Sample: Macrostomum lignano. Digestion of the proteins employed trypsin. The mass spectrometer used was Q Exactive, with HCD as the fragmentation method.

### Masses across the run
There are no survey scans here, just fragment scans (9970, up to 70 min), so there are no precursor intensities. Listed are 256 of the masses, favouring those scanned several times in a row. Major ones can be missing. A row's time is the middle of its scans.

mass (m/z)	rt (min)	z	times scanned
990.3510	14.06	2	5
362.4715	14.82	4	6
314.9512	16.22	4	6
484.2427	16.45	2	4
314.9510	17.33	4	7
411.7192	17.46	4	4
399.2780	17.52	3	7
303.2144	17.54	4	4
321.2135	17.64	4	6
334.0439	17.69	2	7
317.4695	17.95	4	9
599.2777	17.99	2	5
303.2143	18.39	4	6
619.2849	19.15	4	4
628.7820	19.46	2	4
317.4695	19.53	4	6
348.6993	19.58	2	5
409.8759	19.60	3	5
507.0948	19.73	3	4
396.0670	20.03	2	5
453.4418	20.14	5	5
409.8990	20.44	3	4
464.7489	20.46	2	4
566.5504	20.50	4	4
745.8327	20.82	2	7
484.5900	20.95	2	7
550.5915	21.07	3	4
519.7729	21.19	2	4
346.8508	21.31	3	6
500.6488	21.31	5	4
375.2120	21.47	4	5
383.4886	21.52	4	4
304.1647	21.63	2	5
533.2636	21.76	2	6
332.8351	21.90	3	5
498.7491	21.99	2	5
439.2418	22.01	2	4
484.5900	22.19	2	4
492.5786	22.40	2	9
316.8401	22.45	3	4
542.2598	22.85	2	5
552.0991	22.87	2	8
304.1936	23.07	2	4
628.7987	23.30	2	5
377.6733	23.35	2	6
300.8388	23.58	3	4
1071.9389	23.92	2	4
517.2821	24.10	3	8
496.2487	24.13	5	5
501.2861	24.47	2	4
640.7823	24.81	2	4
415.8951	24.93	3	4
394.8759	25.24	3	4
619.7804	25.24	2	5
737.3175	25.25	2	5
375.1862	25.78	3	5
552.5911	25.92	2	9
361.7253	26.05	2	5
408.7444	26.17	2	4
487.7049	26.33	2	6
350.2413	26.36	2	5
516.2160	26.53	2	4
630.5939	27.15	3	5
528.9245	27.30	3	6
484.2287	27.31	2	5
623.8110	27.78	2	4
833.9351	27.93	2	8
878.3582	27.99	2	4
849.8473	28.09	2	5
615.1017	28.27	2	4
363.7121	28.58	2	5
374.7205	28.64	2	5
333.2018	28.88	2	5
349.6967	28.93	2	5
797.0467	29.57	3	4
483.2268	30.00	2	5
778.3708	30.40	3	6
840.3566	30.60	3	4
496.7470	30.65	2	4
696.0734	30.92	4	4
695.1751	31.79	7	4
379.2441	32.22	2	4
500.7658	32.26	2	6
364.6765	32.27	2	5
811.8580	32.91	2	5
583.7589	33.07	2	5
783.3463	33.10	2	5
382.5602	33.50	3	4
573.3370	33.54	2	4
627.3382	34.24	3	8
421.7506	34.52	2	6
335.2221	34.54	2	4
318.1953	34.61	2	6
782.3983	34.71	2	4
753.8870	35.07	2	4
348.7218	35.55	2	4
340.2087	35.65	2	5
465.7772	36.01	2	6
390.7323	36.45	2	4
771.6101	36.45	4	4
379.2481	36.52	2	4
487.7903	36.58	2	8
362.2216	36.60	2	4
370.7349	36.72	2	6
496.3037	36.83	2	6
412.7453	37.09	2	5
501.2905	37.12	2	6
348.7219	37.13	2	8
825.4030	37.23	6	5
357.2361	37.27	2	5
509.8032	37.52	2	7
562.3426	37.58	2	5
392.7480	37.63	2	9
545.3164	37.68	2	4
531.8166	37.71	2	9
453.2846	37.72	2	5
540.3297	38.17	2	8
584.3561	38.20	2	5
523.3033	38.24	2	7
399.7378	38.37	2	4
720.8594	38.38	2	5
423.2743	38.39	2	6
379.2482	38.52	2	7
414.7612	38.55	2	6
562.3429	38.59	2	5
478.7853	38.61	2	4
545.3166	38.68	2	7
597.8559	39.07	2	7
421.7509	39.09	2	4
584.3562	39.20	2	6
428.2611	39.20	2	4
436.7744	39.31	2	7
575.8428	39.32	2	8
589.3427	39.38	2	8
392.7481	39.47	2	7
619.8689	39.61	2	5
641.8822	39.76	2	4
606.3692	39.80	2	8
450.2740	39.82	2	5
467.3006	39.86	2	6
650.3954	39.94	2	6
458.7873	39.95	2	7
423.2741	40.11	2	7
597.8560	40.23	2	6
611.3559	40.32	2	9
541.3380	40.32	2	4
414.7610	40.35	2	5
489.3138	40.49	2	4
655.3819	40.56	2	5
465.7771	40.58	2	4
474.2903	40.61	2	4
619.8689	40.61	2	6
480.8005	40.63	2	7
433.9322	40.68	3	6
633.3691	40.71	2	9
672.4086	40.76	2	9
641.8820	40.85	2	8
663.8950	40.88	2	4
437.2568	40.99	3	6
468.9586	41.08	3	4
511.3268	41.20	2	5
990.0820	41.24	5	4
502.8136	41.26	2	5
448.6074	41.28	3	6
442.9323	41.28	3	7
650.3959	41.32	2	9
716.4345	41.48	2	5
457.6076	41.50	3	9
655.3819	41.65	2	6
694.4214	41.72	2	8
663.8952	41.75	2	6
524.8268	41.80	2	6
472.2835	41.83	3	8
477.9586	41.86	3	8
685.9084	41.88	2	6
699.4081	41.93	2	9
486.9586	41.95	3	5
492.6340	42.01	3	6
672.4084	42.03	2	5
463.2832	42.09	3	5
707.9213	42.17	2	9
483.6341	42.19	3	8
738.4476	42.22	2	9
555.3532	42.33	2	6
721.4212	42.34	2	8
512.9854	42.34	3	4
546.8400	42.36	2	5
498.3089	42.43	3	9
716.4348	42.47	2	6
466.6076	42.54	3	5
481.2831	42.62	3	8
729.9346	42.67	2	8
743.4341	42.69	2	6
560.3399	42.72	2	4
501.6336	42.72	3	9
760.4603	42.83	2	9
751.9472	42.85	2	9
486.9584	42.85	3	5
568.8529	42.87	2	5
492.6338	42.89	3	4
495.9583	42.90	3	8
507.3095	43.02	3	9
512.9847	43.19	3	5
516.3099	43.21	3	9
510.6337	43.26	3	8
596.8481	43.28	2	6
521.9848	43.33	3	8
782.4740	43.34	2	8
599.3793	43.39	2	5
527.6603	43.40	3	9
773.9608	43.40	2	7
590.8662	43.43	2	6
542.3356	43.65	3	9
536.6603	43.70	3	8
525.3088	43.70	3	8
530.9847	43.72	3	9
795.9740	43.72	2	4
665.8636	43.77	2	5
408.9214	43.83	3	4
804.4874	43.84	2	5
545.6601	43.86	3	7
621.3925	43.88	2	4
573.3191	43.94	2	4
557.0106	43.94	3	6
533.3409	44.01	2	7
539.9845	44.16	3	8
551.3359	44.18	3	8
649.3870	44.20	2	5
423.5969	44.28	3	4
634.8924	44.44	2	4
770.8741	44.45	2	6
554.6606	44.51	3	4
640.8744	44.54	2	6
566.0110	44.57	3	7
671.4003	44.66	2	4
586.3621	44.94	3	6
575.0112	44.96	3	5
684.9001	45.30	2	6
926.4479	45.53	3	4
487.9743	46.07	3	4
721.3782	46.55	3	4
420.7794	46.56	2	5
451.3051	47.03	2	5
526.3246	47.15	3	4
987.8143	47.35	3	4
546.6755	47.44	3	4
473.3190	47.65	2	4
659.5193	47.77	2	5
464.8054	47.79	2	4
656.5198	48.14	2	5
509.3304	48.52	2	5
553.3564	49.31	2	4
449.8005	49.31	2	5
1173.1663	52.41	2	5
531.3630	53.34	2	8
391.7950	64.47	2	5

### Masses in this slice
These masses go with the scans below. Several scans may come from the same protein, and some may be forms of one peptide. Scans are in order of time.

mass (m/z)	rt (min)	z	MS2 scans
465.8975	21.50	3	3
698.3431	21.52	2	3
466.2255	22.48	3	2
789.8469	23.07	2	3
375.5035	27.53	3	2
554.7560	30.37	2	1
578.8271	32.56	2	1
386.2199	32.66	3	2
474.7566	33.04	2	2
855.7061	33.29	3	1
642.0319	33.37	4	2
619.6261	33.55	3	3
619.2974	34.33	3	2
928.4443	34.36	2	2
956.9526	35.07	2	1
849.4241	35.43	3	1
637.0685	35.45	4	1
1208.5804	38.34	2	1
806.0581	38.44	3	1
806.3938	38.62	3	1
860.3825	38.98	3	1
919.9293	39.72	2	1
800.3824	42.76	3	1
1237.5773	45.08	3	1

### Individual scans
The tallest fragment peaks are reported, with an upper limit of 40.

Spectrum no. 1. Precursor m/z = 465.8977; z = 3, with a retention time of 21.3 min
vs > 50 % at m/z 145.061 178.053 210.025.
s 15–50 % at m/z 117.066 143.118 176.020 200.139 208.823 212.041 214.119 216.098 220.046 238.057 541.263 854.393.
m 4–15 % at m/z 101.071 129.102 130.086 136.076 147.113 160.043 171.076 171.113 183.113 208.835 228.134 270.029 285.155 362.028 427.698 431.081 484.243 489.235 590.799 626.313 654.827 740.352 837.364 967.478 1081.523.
Interpreted peaks:
117.066: a2
129.102: y1-H2O
130.086: y1-NH3
136.076: Y immonium
145.061: b2
147.113: y1
216.098: b3
228.134: GAV internal
285.155: AVN internal
427.698: y6^2
484.243: y7^2
541.263: y8^2
590.799: y9^2
626.313: y4
654.827: y11^2
740.352: y5
837.364: y6-NH3
854.393: y6
967.478: y7
1081.523: y8
Best match: SGAVNLNNC[Carbamidomethyl]RYK - 99%
Protein: WSC domain-containing protein (BOX15_Mlig032065g1, A0A267G580)

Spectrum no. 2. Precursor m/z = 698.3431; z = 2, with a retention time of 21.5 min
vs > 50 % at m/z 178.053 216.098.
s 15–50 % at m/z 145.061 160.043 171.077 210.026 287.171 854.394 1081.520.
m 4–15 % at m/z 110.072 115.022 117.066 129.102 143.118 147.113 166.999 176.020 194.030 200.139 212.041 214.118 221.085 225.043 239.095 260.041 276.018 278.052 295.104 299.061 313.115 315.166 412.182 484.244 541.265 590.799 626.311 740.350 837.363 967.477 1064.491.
Same neutral mass as scan 1, at another charge and at about the same time. Shared peaks include scan 1's y4, y5, y6, y7, y7^2, y8, y8^2 and y9^2.
Interpreted peaks:
117.066: a2
129.102: y1-H2O
145.061: b2
147.113: y1
214.118: VN internal
216.098: b3
287.171: a4
315.166: b4
412.182: b5-NH3
484.244: y7^2
541.265: y8^2
590.799: y9^2
626.311: y4
740.350: y5
837.363: y6-NH3
854.394: y6
967.477: y7
1064.491: y8-NH3
1081.520: y8
Best match: SGAVNLNNC[Carbamidomethyl]RYK - 99%
Protein: WSC domain-containing protein (BOX15_Mlig032065g1, A0A267G580)

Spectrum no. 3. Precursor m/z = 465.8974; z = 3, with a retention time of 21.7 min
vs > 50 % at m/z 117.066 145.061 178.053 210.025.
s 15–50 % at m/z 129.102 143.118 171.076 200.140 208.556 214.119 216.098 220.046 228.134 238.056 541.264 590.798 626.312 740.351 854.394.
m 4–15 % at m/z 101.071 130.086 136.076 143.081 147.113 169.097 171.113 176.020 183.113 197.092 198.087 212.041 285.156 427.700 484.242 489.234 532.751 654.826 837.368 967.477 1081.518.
The same precursor as scan 1 and at about the same time. Shared peaks include that scan's y6, y6^2, y7, y7^2, y8, y8^2, y9^2 and y11^2.
Interpreted peaks:
117.066: a2
129.102: y1-H2O
130.086: y1-NH3
136.076: Y immonium
143.118: AV-CO internal
145.061: b2
147.113: y1
171.113: AV internal
198.087: b3-H2O
200.140: NL-CO internal
214.119: VN internal
216.098: b3
228.134: NL internal
285.156: AVN internal
427.700: y6^2
484.242: y7^2
532.751: y8-NH3^2
541.264: y8^2
590.798: y9^2
626.312: y4
654.826: y11^2
740.351: y5
837.368: y6-NH3
854.394: y6
967.477: y7
1081.518: y8
Best match: SGAVNLNNC[Carbamidomethyl]RYK - 99%
Protein: WSC domain-containing protein (BOX15_Mlig032065g1, A0A267G580)

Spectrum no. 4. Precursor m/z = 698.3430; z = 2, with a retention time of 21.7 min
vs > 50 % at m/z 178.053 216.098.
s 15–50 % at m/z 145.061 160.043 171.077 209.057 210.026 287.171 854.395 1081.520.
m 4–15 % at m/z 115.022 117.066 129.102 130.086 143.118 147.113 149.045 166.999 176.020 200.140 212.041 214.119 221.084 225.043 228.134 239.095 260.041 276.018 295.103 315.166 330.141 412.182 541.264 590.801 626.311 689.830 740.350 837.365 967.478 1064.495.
The same neutral mass as scan 1, at another charge and at about the same time. The peaks in common include scan 1's y1, y4, y5, y6, y7, y8, y8^2 and y9^2.
Interpreted peaks:
117.066: a2
129.102: y1-H2O
130.086: y1-NH3
145.061: b2
147.113: y1
200.140: NL-CO internal
214.119: VN internal
216.098: b3
228.134: NL internal
287.171: a4
315.166: b4
412.182: b5-NH3
541.264: y8^2
590.801: y9^2
626.311: y4
689.830: prec-NH3^2
740.350: y5
837.365: y6-NH3
854.395: y6
967.478: y7
1064.495: y8-NH3
1081.520: y8
Best match: SGAVNLNNC[Carbamidomethyl]RYK - 99%
Protein: WSC domain-containing protein (BOX15_Mlig032065g1, A0A267G580)

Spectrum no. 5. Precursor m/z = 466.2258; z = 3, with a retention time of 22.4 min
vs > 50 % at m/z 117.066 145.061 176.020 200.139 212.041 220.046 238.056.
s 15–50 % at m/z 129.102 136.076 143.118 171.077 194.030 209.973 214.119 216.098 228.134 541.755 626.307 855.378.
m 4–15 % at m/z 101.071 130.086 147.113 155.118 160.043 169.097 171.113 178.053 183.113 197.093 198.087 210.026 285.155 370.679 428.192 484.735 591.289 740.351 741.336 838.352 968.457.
Relative to scan 2, this peptide measures about 0.98 Da heavier. Recurring here: that scan's b2, b3, y1, y4 and y5. Moved by the same mass, divided by the ion's charge: scan 2's y6 to 855.378, y7 to 968.457, y7^2 to 484.735, y8^2 to 541.755, y9^2 to 591.289.
Interpreted peaks:
117.066: a2
129.102: y1-H2O
130.086: y1-NH3
136.076: Y immonium
145.061: b2
147.113: y1
198.087: b3-H2O
216.098: b3
228.134: GAV internal
285.155: AVN internal
370.679: y5^2
428.192: y6^2
484.735: y7^2
541.755: y8^2
591.289: y9^2
626.307: y4
740.351: y5
838.352: y6-NH3
855.378: y6
968.457: y7
Best match: SGAVNLN[Deamidated]NC[Carbamidomethyl]RYK - 95% or SGAVNLNN[Deamidated]C[Carbamidomethyl]RYK - 5%
Positional isomers that this scan does not fully resolve.
Protein: WSC domain-containing protein (BOX15_Mlig032065g1, A0A267G580)

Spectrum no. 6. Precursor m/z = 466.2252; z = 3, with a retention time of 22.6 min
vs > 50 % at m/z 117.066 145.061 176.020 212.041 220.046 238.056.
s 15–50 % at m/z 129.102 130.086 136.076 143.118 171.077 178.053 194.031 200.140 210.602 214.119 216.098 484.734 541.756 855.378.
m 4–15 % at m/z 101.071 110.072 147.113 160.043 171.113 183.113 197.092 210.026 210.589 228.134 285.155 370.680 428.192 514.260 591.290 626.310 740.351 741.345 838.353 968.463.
Same precursor as scan 5 and at about the same time. Shared peaks include that scan's y5, y5^2, y6, y6^2, y7, y7^2, y8^2 and y9^2.
Interpreted peaks:
117.066: a2
129.102: y1-H2O
130.086: y1-NH3
136.076: Y immonium
145.061: b2
147.113: y1
216.098: b3
228.134: GAV internal
285.155: AVN internal
370.680: y5^2
428.192: y6^2
484.734: y7^2
541.756: y8^2
591.290: y9^2
626.310: y4
740.351: y5
838.353: y6-NH3
855.378: y6
968.463: y7
Best match: SGAVNLN[Deamidated]NC[Carbamidomethyl]RYK - 98%
Protein: WSC domain-containing protein (BOX15_Mlig032065g1, A0A267G580)

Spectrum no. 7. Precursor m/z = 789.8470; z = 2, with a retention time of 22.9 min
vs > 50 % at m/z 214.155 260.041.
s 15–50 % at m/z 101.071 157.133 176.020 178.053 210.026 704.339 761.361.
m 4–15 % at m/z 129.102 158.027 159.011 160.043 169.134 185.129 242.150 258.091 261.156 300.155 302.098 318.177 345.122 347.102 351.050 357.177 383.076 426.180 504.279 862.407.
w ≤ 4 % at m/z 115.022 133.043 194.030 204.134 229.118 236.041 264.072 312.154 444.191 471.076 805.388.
Interpreted peaks: none made
Best match: no peptide assigned

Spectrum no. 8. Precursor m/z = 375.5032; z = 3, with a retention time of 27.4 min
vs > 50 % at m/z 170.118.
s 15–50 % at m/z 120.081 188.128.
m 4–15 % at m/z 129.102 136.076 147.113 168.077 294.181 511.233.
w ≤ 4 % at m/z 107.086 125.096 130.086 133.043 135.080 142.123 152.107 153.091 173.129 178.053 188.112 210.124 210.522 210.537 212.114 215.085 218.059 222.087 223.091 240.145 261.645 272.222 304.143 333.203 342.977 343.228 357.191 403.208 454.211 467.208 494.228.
Interpreted peaks:
120.081: F immonium
129.102: y1-H2O
130.086: y1-NH3
133.043: C(cam) immonium
136.076: Y immonium
147.113: y1
240.145: b2-CH4SO
294.181: y2
304.143: b2
403.208: b3-CH4SO
454.211: y3
467.208: b3
511.233: y4
Best match: M[Oxidation]RYFGC[Carbamidomethyl]FK - 99%
Protein: WSC domain-containing protein (BOX15_Mlig032065g1, A0A267G580)

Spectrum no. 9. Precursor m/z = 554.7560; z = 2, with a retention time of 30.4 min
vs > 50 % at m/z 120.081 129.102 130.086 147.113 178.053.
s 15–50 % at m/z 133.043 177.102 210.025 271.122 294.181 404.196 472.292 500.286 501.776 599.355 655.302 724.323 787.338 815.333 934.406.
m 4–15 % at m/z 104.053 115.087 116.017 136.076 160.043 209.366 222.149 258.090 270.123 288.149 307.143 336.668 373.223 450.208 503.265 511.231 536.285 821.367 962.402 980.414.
Against scan 8, the neutral mass is about 15.99 Da lighter. Recurring here: scan 8's y1, y2 and y4. Moved by the same mass: scan 8's b2 to 288.149.
Interpreted peaks:
104.053: M immonium
120.081: F immonium
129.102: y1-H2O
130.086: y1-NH3
133.043: C(cam) immonium
136.076: Y immonium
147.113: y1
271.122: b2-NH3
288.149: b2
294.181: y2
511.231: y4
655.302: b5
787.338: a6
815.333: b6
821.367: y6
934.406: a7
962.402: b7
Best match: MRYFGC[Carbamidomethyl]FK - 99%
Protein: WSC domain-containing protein (BOX15_Mlig032065g1, A0A267G580)

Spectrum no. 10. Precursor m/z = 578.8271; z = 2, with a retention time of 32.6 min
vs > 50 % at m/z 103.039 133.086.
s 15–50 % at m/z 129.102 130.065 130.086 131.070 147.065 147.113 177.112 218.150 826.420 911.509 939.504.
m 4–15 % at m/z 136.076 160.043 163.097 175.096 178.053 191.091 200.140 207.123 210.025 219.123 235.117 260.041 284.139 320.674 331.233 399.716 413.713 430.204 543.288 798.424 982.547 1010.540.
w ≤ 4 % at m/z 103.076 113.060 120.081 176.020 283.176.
Interpreted peaks:
129.102: y1-H2O
130.086: y1-NH3
147.113: y1
200.140: y2-H2O
218.150: y2
320.674: b6^2
331.233: y3
413.713: b7^2
430.204: b4
543.288: b5
798.424: a7
826.420: b7
911.509: a8
939.504: b8
982.547: a9
1010.540: b9
Best match: GTRDLPWLAK - 99%
Protein: WSC domain-containing protein (BOX15_Mlig032065g1, A0A267G580)

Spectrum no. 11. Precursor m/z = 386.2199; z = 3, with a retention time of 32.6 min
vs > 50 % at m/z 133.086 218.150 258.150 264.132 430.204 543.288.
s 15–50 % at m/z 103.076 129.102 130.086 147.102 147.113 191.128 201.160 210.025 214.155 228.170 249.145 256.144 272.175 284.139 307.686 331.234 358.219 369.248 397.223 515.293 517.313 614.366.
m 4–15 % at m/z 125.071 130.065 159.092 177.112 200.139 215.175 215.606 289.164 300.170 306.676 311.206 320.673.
The same neutral mass as scan 10, at another charge and at about the same time. Shared peaks include scan 10's b4, b5, b6^2, y1, y2 and y3.
Interpreted peaks:
129.102: y1-H2O
130.086: y1-NH3
147.113: y1
159.092: W immonium
200.139: y2-H2O
215.606: b4^2
218.150: y2
307.686: y5^2
320.673: b6^2
331.234: y3
397.223: LPW internal
430.204: b4
515.293: a5
517.313: y4
543.288: b5
614.366: y5
Best match: GTRDLPWLAK - 99%
Protein: WSC domain-containing protein (BOX15_Mlig032065g1, A0A267G580)

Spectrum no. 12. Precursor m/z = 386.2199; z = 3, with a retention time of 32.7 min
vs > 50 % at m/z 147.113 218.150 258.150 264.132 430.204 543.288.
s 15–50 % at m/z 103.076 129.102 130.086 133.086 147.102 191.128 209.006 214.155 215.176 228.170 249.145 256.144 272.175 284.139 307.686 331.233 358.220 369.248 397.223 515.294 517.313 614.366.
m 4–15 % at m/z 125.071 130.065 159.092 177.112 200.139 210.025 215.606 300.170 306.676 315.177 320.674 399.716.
The same precursor as scan 11 and at about the same time. Recurring here: scan 11's b5, b6^2, y1, y2, y3, y4, y5 and y5^2.
Interpreted peaks:
129.102: y1-H2O
130.086: y1-NH3
147.113: y1
159.092: W immonium
200.139: y2-H2O
215.606: b4^2
218.150: y2
307.686: y5^2
315.177: b3
320.674: b6^2
331.233: y3
397.223: LPW internal
430.204: b4
515.294: a5
517.313: y4
543.288: b5
614.366: y5
Best match: GTRDLPWLAK - 99%
Protein: WSC domain-containing protein (BOX15_Mlig032065g1, A0A267G580)

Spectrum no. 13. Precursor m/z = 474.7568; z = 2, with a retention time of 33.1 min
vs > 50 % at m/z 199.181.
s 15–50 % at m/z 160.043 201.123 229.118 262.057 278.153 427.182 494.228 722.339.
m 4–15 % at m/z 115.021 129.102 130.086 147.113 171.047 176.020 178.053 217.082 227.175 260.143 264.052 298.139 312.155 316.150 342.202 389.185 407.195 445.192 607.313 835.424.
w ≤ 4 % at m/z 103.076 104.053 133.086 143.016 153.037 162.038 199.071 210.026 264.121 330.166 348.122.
Interpreted peaks:
104.053: M immonium
129.102: y1-H2O
130.086: y1-NH3
147.113: y1
199.071: SE-H2O internal
199.181: a2
201.123: IS internal
217.082: SE internal
227.175: b2
229.118: LD internal
260.143: y2-H2O
278.153: y2
298.139: DIS-H2O internal
312.155: ISE-H2O internal
316.150: DIS internal
330.166: ISE internal
342.202: b3
348.122: SEM internal
389.185: y3-H2O
407.195: y3
445.192: DISE internal
494.228: y4
607.313: y5
722.339: y6
835.424: y7
Best match: LLDISEMK - 99%
Protein: WSC domain-containing protein (BOX15_Mlig032065g1, A0A267G580)

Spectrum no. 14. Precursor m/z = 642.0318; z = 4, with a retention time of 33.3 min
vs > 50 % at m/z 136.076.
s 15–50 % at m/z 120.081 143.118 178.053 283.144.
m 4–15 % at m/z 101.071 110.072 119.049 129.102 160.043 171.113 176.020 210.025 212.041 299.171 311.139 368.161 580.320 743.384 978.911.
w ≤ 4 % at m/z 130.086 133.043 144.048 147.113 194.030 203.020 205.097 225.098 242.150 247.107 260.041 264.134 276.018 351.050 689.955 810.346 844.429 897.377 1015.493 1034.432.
Interpreted peaks:
101.071: Q immonium
110.072: H immonium
120.081: F immonium
129.102: y1-H2O
130.086: y1-NH3
133.043: C(cam) immonium
136.076: Y immonium
143.118: GL-CO internal
147.113: y1
171.113: GL internal
205.097: FG internal
225.098: SH internal
242.150: LQ internal
283.144: a2
299.171: GLQ internal
311.139: b2
368.161: b3
580.320: y5
743.384: y6
810.346: y13^2
844.429: y7
897.377: y15^2
978.911: y16^2
1015.493: y9
1034.432: y17-NH3^2
Best match: YFGLQYSSHC[Carbamidomethyl]FC[Carbamidomethyl]GNTYGRYGK - 99%
Protein: WSC domain-containing protein (BOX15_Mlig032065g1, A0A267G580)

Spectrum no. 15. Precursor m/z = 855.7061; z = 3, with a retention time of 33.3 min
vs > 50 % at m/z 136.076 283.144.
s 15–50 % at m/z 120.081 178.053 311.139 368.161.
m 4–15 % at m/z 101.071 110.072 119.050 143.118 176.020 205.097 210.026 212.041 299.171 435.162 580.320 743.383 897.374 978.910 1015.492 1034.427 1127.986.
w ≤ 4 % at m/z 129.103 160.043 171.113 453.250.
The same neutral mass as scan 14, in a different charge state and at about the same time. Recurring here: scan 14's b2, b3, y5, y6, y9, y15^2 and y16^2.
Interpreted peaks:
101.071: Q immonium
110.072: H immonium
120.081: F immonium
129.103: y1-H2O
136.076: Y immonium
143.118: GL-CO internal
171.113: GL internal
205.097: FG internal
283.144: a2
299.171: GLQ internal
311.139: b2
368.161: b3
580.320: y5
743.383: y6
897.374: y15^2
978.910: y16^2
1015.492: y9
1034.427: y17-NH3^2
1127.986: y19^2
Best match: YFGLQYSSHC[Carbamidomethyl]FC[Carbamidomethyl]GNTYGRYGK - 90%
Protein: WSC domain-containing protein (BOX15_Mlig032065g1, A0A267G580)

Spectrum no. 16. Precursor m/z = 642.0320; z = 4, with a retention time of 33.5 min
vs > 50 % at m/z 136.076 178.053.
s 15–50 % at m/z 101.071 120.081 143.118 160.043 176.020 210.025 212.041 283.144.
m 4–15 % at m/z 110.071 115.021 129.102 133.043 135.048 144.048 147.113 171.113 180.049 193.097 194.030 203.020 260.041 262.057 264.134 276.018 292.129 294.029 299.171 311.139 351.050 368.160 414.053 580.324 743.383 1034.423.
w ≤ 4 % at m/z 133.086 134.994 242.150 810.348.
The same precursor as scan 14 and at about the same time. Recurring here: scan 14's b2, b3, y1, y5, y6 and y13^2.
Interpreted peaks:
101.071: Q immonium
110.071: H immonium
120.081: F immonium
129.102: y1-H2O
133.043: C(cam) immonium
136.076: Y immonium
147.113: y1
283.144: a2
299.171: GLQ internal
311.139: b2
368.160: b3
580.324: y5
743.383: y6
810.348: y13^2
1034.423: y17-NH3^2
Best match: YFGLQYSSHC[Carbamidomethyl]FC[Carbamidomethyl]GNTYGRYGK - 90%
Protein: WSC domain-containing protein (BOX15_Mlig032065g1, A0A267G580)

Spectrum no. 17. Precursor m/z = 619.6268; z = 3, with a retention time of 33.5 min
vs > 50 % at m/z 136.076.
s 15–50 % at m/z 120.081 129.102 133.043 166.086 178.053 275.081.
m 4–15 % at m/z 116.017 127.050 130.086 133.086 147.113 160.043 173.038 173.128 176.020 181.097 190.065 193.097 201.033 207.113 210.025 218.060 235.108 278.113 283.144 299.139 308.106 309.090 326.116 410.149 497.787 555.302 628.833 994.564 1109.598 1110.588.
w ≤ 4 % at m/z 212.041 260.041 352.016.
Interpreted peaks:
120.081: F immonium
129.102: y1-H2O
130.086: y1-NH3
133.043: a1
136.076: Y immonium
147.113: y1
190.065: a2
218.060: b2
275.081: b3
278.113: GGY internal
497.787: y8^2
555.302: y9^2
628.833: y10^2
994.564: y8
1109.598: y9
Best match: C[Carbamidomethyl]GGYYFN[Deamidated]SIYRTNLK - 90%
Protein: WSC domain-containing protein (BOX15_Mlig032065g1, A0A267G580)

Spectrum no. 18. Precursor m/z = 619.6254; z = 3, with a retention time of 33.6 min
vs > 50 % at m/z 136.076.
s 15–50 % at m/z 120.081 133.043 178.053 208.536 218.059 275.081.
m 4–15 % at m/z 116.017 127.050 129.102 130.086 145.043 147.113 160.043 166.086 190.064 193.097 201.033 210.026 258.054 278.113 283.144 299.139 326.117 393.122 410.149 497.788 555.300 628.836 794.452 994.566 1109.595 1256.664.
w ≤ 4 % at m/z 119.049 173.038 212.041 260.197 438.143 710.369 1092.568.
Same precursor as scan 17 and at about the same time. Shared peaks include scan 17's b2, b3, y1, y8, y8^2, y9, y9^2 and y10^2.
Interpreted peaks:
120.081: F immonium
129.102: y1-H2O
130.086: y1-NH3
133.043: a1
136.076: Y immonium
147.113: y1
190.064: a2
218.059: b2
260.197: y2
275.081: b3
278.113: GGY internal
410.149: a4
438.143: b4
497.788: y8^2
555.300: y9^2
628.836: y10^2
710.369: y11^2
794.452: y6
994.566: y8
1092.568: y9-NH3
1109.595: y9
1256.664: y10
Best match: C[Carbamidomethyl]GGYYFN[Deamidated]SIYRTNLK - 99%
Protein: WSC domain-containing protein (BOX15_Mlig032065g1, A0A267G580)

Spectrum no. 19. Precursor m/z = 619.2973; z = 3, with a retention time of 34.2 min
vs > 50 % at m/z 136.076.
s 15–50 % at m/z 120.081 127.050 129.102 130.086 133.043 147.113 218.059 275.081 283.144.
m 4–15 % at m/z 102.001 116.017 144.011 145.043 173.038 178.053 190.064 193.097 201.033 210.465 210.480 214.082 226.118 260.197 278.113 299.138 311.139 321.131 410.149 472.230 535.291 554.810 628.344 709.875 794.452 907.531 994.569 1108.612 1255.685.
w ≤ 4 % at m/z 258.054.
Relative to scan 18, this peptide measures about 0.98 Da lighter. The peaks in common include that scan's b2, b3, y1, y2, y6 and y8. Moved by the same mass, divided by the ion's charge: scan 18's y9 to 1108.612, y9^2 to 554.810, y10 to 1255.685, y10^2 to 628.344, y11^2 to 709.875.
Interpreted peaks:
120.081: F immonium
129.102: y1-H2O
130.086: y1-NH3
133.043: a1
136.076: Y immonium
147.113: y1
190.064: a2
218.059: b2
260.197: y2
275.081: b3
278.113: GGY internal
283.144: YF-CO internal
311.139: YF internal
554.810: y9^2
628.344: y10^2
709.875: y11^2
794.452: y6
907.531: y7
994.569: y8
1108.612: y9
1255.685: y10
Best match: C[Carbamidomethyl]GGYYFNSIYRTNLK - 99%
Protein: WSC domain-containing protein (BOX15_Mlig032065g1, A0A267G580)

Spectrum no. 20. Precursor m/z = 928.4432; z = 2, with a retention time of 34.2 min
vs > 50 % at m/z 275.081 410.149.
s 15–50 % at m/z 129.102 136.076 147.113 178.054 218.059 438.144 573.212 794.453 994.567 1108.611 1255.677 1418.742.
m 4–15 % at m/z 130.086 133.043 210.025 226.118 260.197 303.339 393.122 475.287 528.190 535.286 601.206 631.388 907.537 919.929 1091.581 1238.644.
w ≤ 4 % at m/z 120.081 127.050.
Same neutral mass as scan 19, in a different charge state and at about the same time. Recurring here: that scan's b3, y1, y2, y6, y7, y8, y9 and y10.
Interpreted peaks:
120.081: F immonium
129.102: y1-H2O
130.086: y1-NH3
133.043: a1
136.076: Y immonium
147.113: y1
218.059: b2
260.197: y2
275.081: b3
410.149: a4
438.144: b4
475.287: y4
573.212: a5
601.206: b5
631.388: y5
794.453: y6
907.537: y7
919.929: prec-NH3^2
994.567: y8
1091.581: y9-NH3
1108.611: y9
1238.644: y10-NH3
1255.677: y10
1418.742: y11
Best match: C[Carbamidomethyl]GGYYFNSIYRTNLK - 99%
Protein: WSC domain-containing protein (BOX15_Mlig032065g1, A0A267G580)

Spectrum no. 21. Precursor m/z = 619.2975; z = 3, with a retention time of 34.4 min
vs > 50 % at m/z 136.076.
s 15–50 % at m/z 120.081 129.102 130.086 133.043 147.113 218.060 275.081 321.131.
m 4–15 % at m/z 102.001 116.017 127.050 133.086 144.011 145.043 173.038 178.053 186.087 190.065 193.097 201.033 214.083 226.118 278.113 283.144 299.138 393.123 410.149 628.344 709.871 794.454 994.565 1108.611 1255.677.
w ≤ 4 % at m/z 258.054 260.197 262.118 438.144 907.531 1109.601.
The same precursor as scan 19 and at about the same time. Recurring here: that scan's y2, y6, y7, y8, y9, y10, y10^2 and y11^2.
Interpreted peaks:
120.081: F immonium
129.102: y1-H2O
130.086: y1-NH3
133.043: a1
136.076: Y immonium
147.113: y1
190.065: a2
218.060: b2
260.197: y2
262.118: FN internal
275.081: b3
278.113: GGY internal
410.149: a4
438.144: b4
628.344: y10^2
709.871: y11^2
794.454: y6
907.531: y7
994.565: y8
1108.611: y9
1255.677: y10
Best match: C[Carbamidomethyl]GGYYFNSIYRTNLK - 99%
Protein: WSC domain-containing protein (BOX15_Mlig032065g1, A0A267G580)

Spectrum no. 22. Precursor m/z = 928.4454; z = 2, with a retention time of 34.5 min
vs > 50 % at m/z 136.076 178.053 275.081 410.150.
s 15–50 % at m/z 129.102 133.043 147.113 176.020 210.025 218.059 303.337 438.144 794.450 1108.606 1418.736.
The same precursor as scan 20 and at about the same time. Shared peaks include that scan's b2, b3, b4, y1, y6, y9 and y11.
Interpreted peaks:
129.102: y1-H2O
133.043: a1
136.076: Y immonium
147.113: y1
218.059: b2
275.081: b3
410.150: a4
438.144: b4
794.450: y6
1108.606: y9
1418.736: y11
Best match: C[Carbamidomethyl]GGYYFNSIYRTNLK - 90%
Protein: WSC domain-containing protein (BOX15_Mlig032065g1, A0A267G580)

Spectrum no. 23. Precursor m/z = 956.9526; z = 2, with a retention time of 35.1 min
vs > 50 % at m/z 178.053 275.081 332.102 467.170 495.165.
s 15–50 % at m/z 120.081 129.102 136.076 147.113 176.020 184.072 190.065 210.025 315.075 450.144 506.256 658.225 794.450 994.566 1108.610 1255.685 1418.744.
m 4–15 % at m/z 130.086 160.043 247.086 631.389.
Relative to scan 22, the neutral mass is about 57.01 Da heavier. Shared peaks include scan 22's y1, y6, y9 and y11. Moved by the same mass: scan 22's b2 to 275.081, b3 to 332.102, b4 to 495.165.
Interpreted peaks:
120.081: F immonium
129.102: y1-H2O
130.086: y1-NH3
136.076: Y immonium
147.113: y1
190.065: a1
247.086: a2
275.081: b2
332.102: b3
467.170: a4
495.165: b4
631.389: y5
658.225: b5
794.450: y6
994.566: y8
1108.610: y9
1255.685: y10
1418.744: y11
Best match: [Carbamidomethyl]-C[Carbamidomethyl]GGYYFNSIYRTNLK - 75%
Protein: WSC domain-containing protein (BOX15_Mlig032065g1, A0A267G580), if the peptide is right

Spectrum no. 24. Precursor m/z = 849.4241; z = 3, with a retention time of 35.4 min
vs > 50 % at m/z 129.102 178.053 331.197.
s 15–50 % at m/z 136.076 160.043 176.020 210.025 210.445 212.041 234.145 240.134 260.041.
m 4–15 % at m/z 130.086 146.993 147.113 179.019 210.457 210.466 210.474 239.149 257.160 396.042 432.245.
Interpreted peaks:
129.102: y1-H2O
130.086: y1-NH3
136.076: Y immonium
147.113: y1
234.145: y2
239.149: b2-H2O
240.134: b2-NH3
257.160: b2
331.197: y3
432.245: y4
Best match: KQIC[Carbamidomethyl]GGTWRNLIYETEYTPSK selected as M+2 - 90%
Protein: WSC domain-containing protein (BOX15_Mlig032065g1, A0A267G580)

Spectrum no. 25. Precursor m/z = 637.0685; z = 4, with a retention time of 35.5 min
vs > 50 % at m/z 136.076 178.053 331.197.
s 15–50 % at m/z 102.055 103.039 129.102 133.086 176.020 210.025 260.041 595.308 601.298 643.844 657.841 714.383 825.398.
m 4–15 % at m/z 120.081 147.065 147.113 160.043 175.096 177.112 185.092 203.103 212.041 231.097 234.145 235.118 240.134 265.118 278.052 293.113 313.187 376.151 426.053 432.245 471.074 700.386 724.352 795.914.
Interpreted peaks:
102.055: E immonium
120.081: b2-H2O^2
129.102: y1-H2O
136.076: Y immonium
147.113: y1
177.112: b3-NH3^2
185.092: PS internal
203.103: ET-CO internal
231.097: ET internal
234.145: y2
240.134: b2-NH3
265.118: YT internal
293.113: YE internal
313.187: y3-H2O
331.197: y3
432.245: y4
595.308: y5
601.298: b10^2
657.841: b11^2
714.383: b12^2
724.352: y6
795.914: b13^2
825.398: y7
Best match: KQIC[Carbamidomethyl]GGTWRNLIYETEYTPSK selected as M+1 - 99%
Protein: WSC domain-containing protein (BOX15_Mlig032065g1, A0A267G580)

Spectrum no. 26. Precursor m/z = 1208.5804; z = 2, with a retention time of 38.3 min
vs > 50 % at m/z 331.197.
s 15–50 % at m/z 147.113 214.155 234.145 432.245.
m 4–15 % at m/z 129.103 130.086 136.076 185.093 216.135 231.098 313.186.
Interpreted peaks:
129.103: y1-H2O
130.086: y1-NH3
136.076: Y immonium
147.113: y1
185.093: PS internal
214.155: a2
216.135: y2-H2O
231.098: ET internal
234.145: y2
313.186: y3-H2O
331.197: y3
432.245: y4
Best match: QIC[Carbamidomethyl]GGTWRNLIYETEYTPSK - 60%
Protein: WSC domain-containing protein (BOX15_Mlig032065g1, A0A267G580), if the peptide is right

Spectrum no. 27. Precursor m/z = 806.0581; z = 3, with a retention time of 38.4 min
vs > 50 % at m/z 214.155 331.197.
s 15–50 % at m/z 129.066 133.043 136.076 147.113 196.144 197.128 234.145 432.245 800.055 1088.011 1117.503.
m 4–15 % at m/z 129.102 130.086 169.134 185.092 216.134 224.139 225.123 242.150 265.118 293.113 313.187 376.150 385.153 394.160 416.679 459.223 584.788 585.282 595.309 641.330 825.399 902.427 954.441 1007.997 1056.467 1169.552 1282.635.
Interpreted peaks:
129.102: y1-H2O
130.086: y1-NH3
133.043: C(cam) immonium
136.076: Y immonium
147.113: y1
185.092: PS internal
214.155: a2
216.134: y2-H2O
224.139: b2-H2O
225.123: b2-NH3
234.145: y2
242.150: b2
265.118: YT internal
293.113: YE internal
313.187: y3-H2O
331.197: y3
376.150: YET-H2O internal
385.153: b3-NH3
394.160: YET internal
432.245: y4
584.788: b10-H2O^2
585.282: b10-NH3^2
595.309: y5
641.330: b11-H2O^2
800.055: prec-H2O^3
825.399: y7
902.427: b15-H2O^2
954.441: y8
1007.997: y17^2
1056.467: b9-NH3
1088.011: y18^2
1117.503: y9
1169.552: b10-NH3
1282.635: b11-NH3
Best match: QIC[Carbamidomethyl]GGTWRNLIYETEYTPSK - 99%
Protein: WSC domain-containing protein (BOX15_Mlig032065g1, A0A267G580)

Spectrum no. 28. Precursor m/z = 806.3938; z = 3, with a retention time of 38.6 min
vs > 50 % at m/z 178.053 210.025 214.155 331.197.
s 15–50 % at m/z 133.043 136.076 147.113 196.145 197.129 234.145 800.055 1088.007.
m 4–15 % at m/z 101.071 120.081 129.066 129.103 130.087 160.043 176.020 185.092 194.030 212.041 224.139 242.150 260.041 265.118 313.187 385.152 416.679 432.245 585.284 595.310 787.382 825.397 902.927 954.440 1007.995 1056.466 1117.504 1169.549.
Interpreted peaks:
101.071: a1
129.103: y1-H2O
130.087: y1-NH3
133.043: C(cam) immonium
136.076: Y immonium
147.113: y1
185.092: PS internal
214.155: a2
224.139: b2-H2O
234.145: y2
242.150: b2
265.118: YT internal
313.187: y3-H2O
331.197: y3
385.152: b3-NH3
432.245: y4
585.284: b10-NH3^2
595.310: y5
787.382: b13-H2O^2
800.055: prec-H2O^3
825.397: y7
902.927: b15-NH3^2
954.440: y8
1007.995: y17^2
1056.466: b9-NH3
1088.007: y18^2
1117.504: y9
1169.549: b10-NH3
Best match: QIC[Carbamidomethyl]GGTWRNLIYETEYTPSK selected as M+1 - 99%
Protein: WSC domain-containing protein (BOX15_Mlig032065g1, A0A267G580)

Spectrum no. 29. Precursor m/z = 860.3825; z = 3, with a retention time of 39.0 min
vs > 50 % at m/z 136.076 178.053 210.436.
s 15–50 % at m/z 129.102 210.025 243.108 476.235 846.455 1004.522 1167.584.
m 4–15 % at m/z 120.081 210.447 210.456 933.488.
Interpreted peaks:
129.102: y1-H2O
136.076: Y immonium
243.108: b2
476.235: y4
846.455: y8
933.488: y9
1004.522: y10
1167.584: y11
Best match: NQM[Oxidation]C[Carbamidomethyl]GGGWYNNLYASGITVEEAK selected as M+1 - 80% or NQMC[Carbamidomethyl]GGGW[Oxidation]YNNLYASGITVEEAK selected as M+1 - 5%
Positional isomers that this scan does not fully resolve.
Protein: WSC domain-containing protein (BOX15_Mlig032065g1, A0A267G580)

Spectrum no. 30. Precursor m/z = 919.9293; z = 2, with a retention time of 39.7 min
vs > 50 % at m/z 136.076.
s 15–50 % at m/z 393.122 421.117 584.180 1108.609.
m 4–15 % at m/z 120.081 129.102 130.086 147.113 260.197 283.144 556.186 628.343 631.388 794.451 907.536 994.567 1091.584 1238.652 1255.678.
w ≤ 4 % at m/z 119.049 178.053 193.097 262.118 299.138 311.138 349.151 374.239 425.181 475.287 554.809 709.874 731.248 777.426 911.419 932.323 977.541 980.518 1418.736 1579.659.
Compared with scan 19, this peptide measures about 17.03 Da lighter. The peaks in common include that scan's y6, y7, y8, y9, y9^2, y10, y10^2 and y11^2.
Interpreted peaks:
120.081: F immonium
129.102: y1-H2O
130.086: y1-NH3
136.076: Y immonium
147.113: y1
260.197: y2
262.118: FN internal
283.144: YF-CO internal
311.138: YF internal
349.151: FNS internal
374.239: y3
393.122: a4
421.117: b4
425.181: YFN internal
475.287: y4
554.809: y9^2
556.186: a5
584.180: b5
628.343: y10^2
631.388: y5
709.874: y11^2
731.248: b6
777.426: y6-NH3
794.451: y6
907.536: y7
911.419: prec-NH3^2
932.323: b8
977.541: y8-NH3
994.567: y8
1091.584: y9-NH3
1108.609: y9
1238.652: y10-NH3
1255.678: y10
1418.736: y11
1579.659: b13
Best match: C[Pyro-carbamidomethyl]GGYYFNSIYRTNLK - 70%
Protein: WSC domain-containing protein (BOX15_Mlig032065g1, A0A267G580), if the peptide is right

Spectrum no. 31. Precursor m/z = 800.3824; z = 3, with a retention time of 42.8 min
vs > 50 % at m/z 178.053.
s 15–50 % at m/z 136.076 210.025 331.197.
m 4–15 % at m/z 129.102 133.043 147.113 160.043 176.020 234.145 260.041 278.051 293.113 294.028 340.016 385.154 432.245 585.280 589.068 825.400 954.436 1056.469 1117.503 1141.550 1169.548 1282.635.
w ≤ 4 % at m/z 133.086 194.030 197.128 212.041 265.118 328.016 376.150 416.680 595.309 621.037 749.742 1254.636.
Against scan 27, this peptide measures about 17.03 Da lighter. The peaks in common include that scan's y1, y2, y3, y4, y5, y7, y8 and y9.
Interpreted peaks:
129.102: y1-H2O
133.043: C(cam) immonium
136.076: Y immonium
147.113: y1
197.128: a2
234.145: y2
331.197: y3
385.154: b3
432.245: y4
585.280: b10^2
595.309: y5
825.400: y7
954.436: y8
1056.469: b9
1117.503: y9
1141.550: a10
1169.548: b10
1254.636: a11
1282.635: b11
Best match: [Gln->pyro-Glu]-QIC[Carbamidomethyl]GGTWRNLIYETEYTPSK - 99%
Protein: WSC domain-containing protein (BOX15_Mlig032065g1, A0A267G580)

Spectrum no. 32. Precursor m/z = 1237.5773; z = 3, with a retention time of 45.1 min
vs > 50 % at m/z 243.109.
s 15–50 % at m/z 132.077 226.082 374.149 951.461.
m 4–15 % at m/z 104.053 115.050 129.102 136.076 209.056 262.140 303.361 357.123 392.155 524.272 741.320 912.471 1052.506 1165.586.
Interpreted peaks:
104.053: M immonium
115.050: GG internal
129.102: y1-H2O
136.076: Y immonium
226.082: b2-NH3
243.109: b2
262.140: y2
357.123: b3-NH3
374.149: b3
392.155: YNN internal
524.272: y4
741.320: y6
951.461: y8
1052.506: y9
1165.586: y10
Best match: NQMC[Carbamidomethyl]GGGWYNNLYASGITVEEAKLTPLGC[Carbamidomethyl]YVDK selected as M+2 - 85%
Protein: WSC domain-containing protein (BOX15_Mlig032065g1, A0A267G580)

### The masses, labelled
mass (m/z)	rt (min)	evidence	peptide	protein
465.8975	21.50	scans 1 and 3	SGAVNLNNC[Carbamidomethyl]RYK	WSC domain-containing protein (A0A267G580)
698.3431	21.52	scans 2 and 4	SGAVNLNNC[Carbamidomethyl]RYK	WSC domain-containing protein (A0A267G580)
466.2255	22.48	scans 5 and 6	SGAVNLN[Deamidated]NC[Carbamidomethyl]RYK	WSC domain-containing protein (A0A267G580)
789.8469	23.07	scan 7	no label	-
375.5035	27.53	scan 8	M[Oxidation]RYFGC[Carbamidomethyl]FK	WSC domain-containing protein (A0A267G580)
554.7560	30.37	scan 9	MRYFGC[Carbamidomethyl]FK	WSC domain-containing protein (A0A267G580)
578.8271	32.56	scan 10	GTRDLPWLAK	WSC domain-containing protein (A0A267G580)
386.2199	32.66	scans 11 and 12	GTRDLPWLAK	WSC domain-containing protein (A0A267G580)
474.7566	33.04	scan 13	LLDISEMK	WSC domain-containing protein (A0A267G580)
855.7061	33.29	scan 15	YFGLQYSSHC[Carbamidomethyl]FC[Carbamidomethyl]GNTYGRYGK	WSC domain-containing protein (A0A267G580)
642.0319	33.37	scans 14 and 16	YFGLQYSSHC[Carbamidomethyl]FC[Carbamidomethyl]GNTYGRYGK	WSC domain-containing protein (A0A267G580)
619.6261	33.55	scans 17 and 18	C[Carbamidomethyl]GGYYFN[Deamidated]SIYRTNLK	WSC domain-containing protein (A0A267G580)
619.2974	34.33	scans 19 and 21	C[Carbamidomethyl]GGYYFNSIYRTNLK	WSC domain-containing protein (A0A267G580)
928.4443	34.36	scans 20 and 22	C[Carbamidomethyl]GGYYFNSIYRTNLK	WSC domain-containing protein (A0A267G580)
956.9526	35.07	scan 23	[Carbamidomethyl]-C[Carbamidomethyl]GGYYFNSIYRTNLK (uncertain)	WSC domain-containing protein (A0A267G580), if the peptide is right
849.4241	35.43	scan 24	KQIC[Carbamidomethyl]GGTWRNLIYETEYTPSK selected as M+2	WSC domain-containing protein (A0A267G580)
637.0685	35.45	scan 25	KQIC[Carbamidomethyl]GGTWRNLIYETEYTPSK selected as M+1	WSC domain-containing protein (A0A267G580)
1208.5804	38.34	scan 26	QIC[Carbamidomethyl]GGTWRNLIYETEYTPSK (uncertain)	WSC domain-containing protein (A0A267G580), if the peptide is right
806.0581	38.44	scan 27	QIC[Carbamidomethyl]GGTWRNLIYETEYTPSK	WSC domain-containing protein (A0A267G580)
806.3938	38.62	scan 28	QIC[Carbamidomethyl]GGTWRNLIYETEYTPSK selected as M+1	WSC domain-containing protein (A0A267G580)
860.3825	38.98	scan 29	NQM[Oxidation]C[Carbamidomethyl]GGGWYNNLYASGITVEEAK selected as M+1 (site uncertain)	WSC domain-containing protein (A0A267G580)
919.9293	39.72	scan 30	C[Pyro-carbamidomethyl]GGYYFNSIYRTNLK (uncertain)	WSC domain-containing protein (A0A267G580), if the peptide is right
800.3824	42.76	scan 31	[Gln->pyro-Glu]-QIC[Carbamidomethyl]GGTWRNLIYETEYTPSK	WSC domain-containing protein (A0A267G580)
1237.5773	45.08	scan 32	NQMC[Carbamidomethyl]GGGWYNNLYASGITVEEAKLTPLGC[Carbamidomethyl]YVDK selected as M+2	WSC domain-containing protein (A0A267G580)

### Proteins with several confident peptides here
- Scans 1, 2, 3, 4, 5, 6, 8, 9, 10, 11, 12, 13, 14, 15, 16, 17, 18, 19, 20, 21, 22, 24, 25, 27, 28, 29, 31 and 32: 10 peptides of WSC domain-containing protein (BOX15_Mlig032065g1, A0A267G580). These scans cover residues 199-219, 258-278, 324-345, 391-405, 439-454 and 520-552 of its 1483 residues. Scans 23, 26 and 30 may belong here too.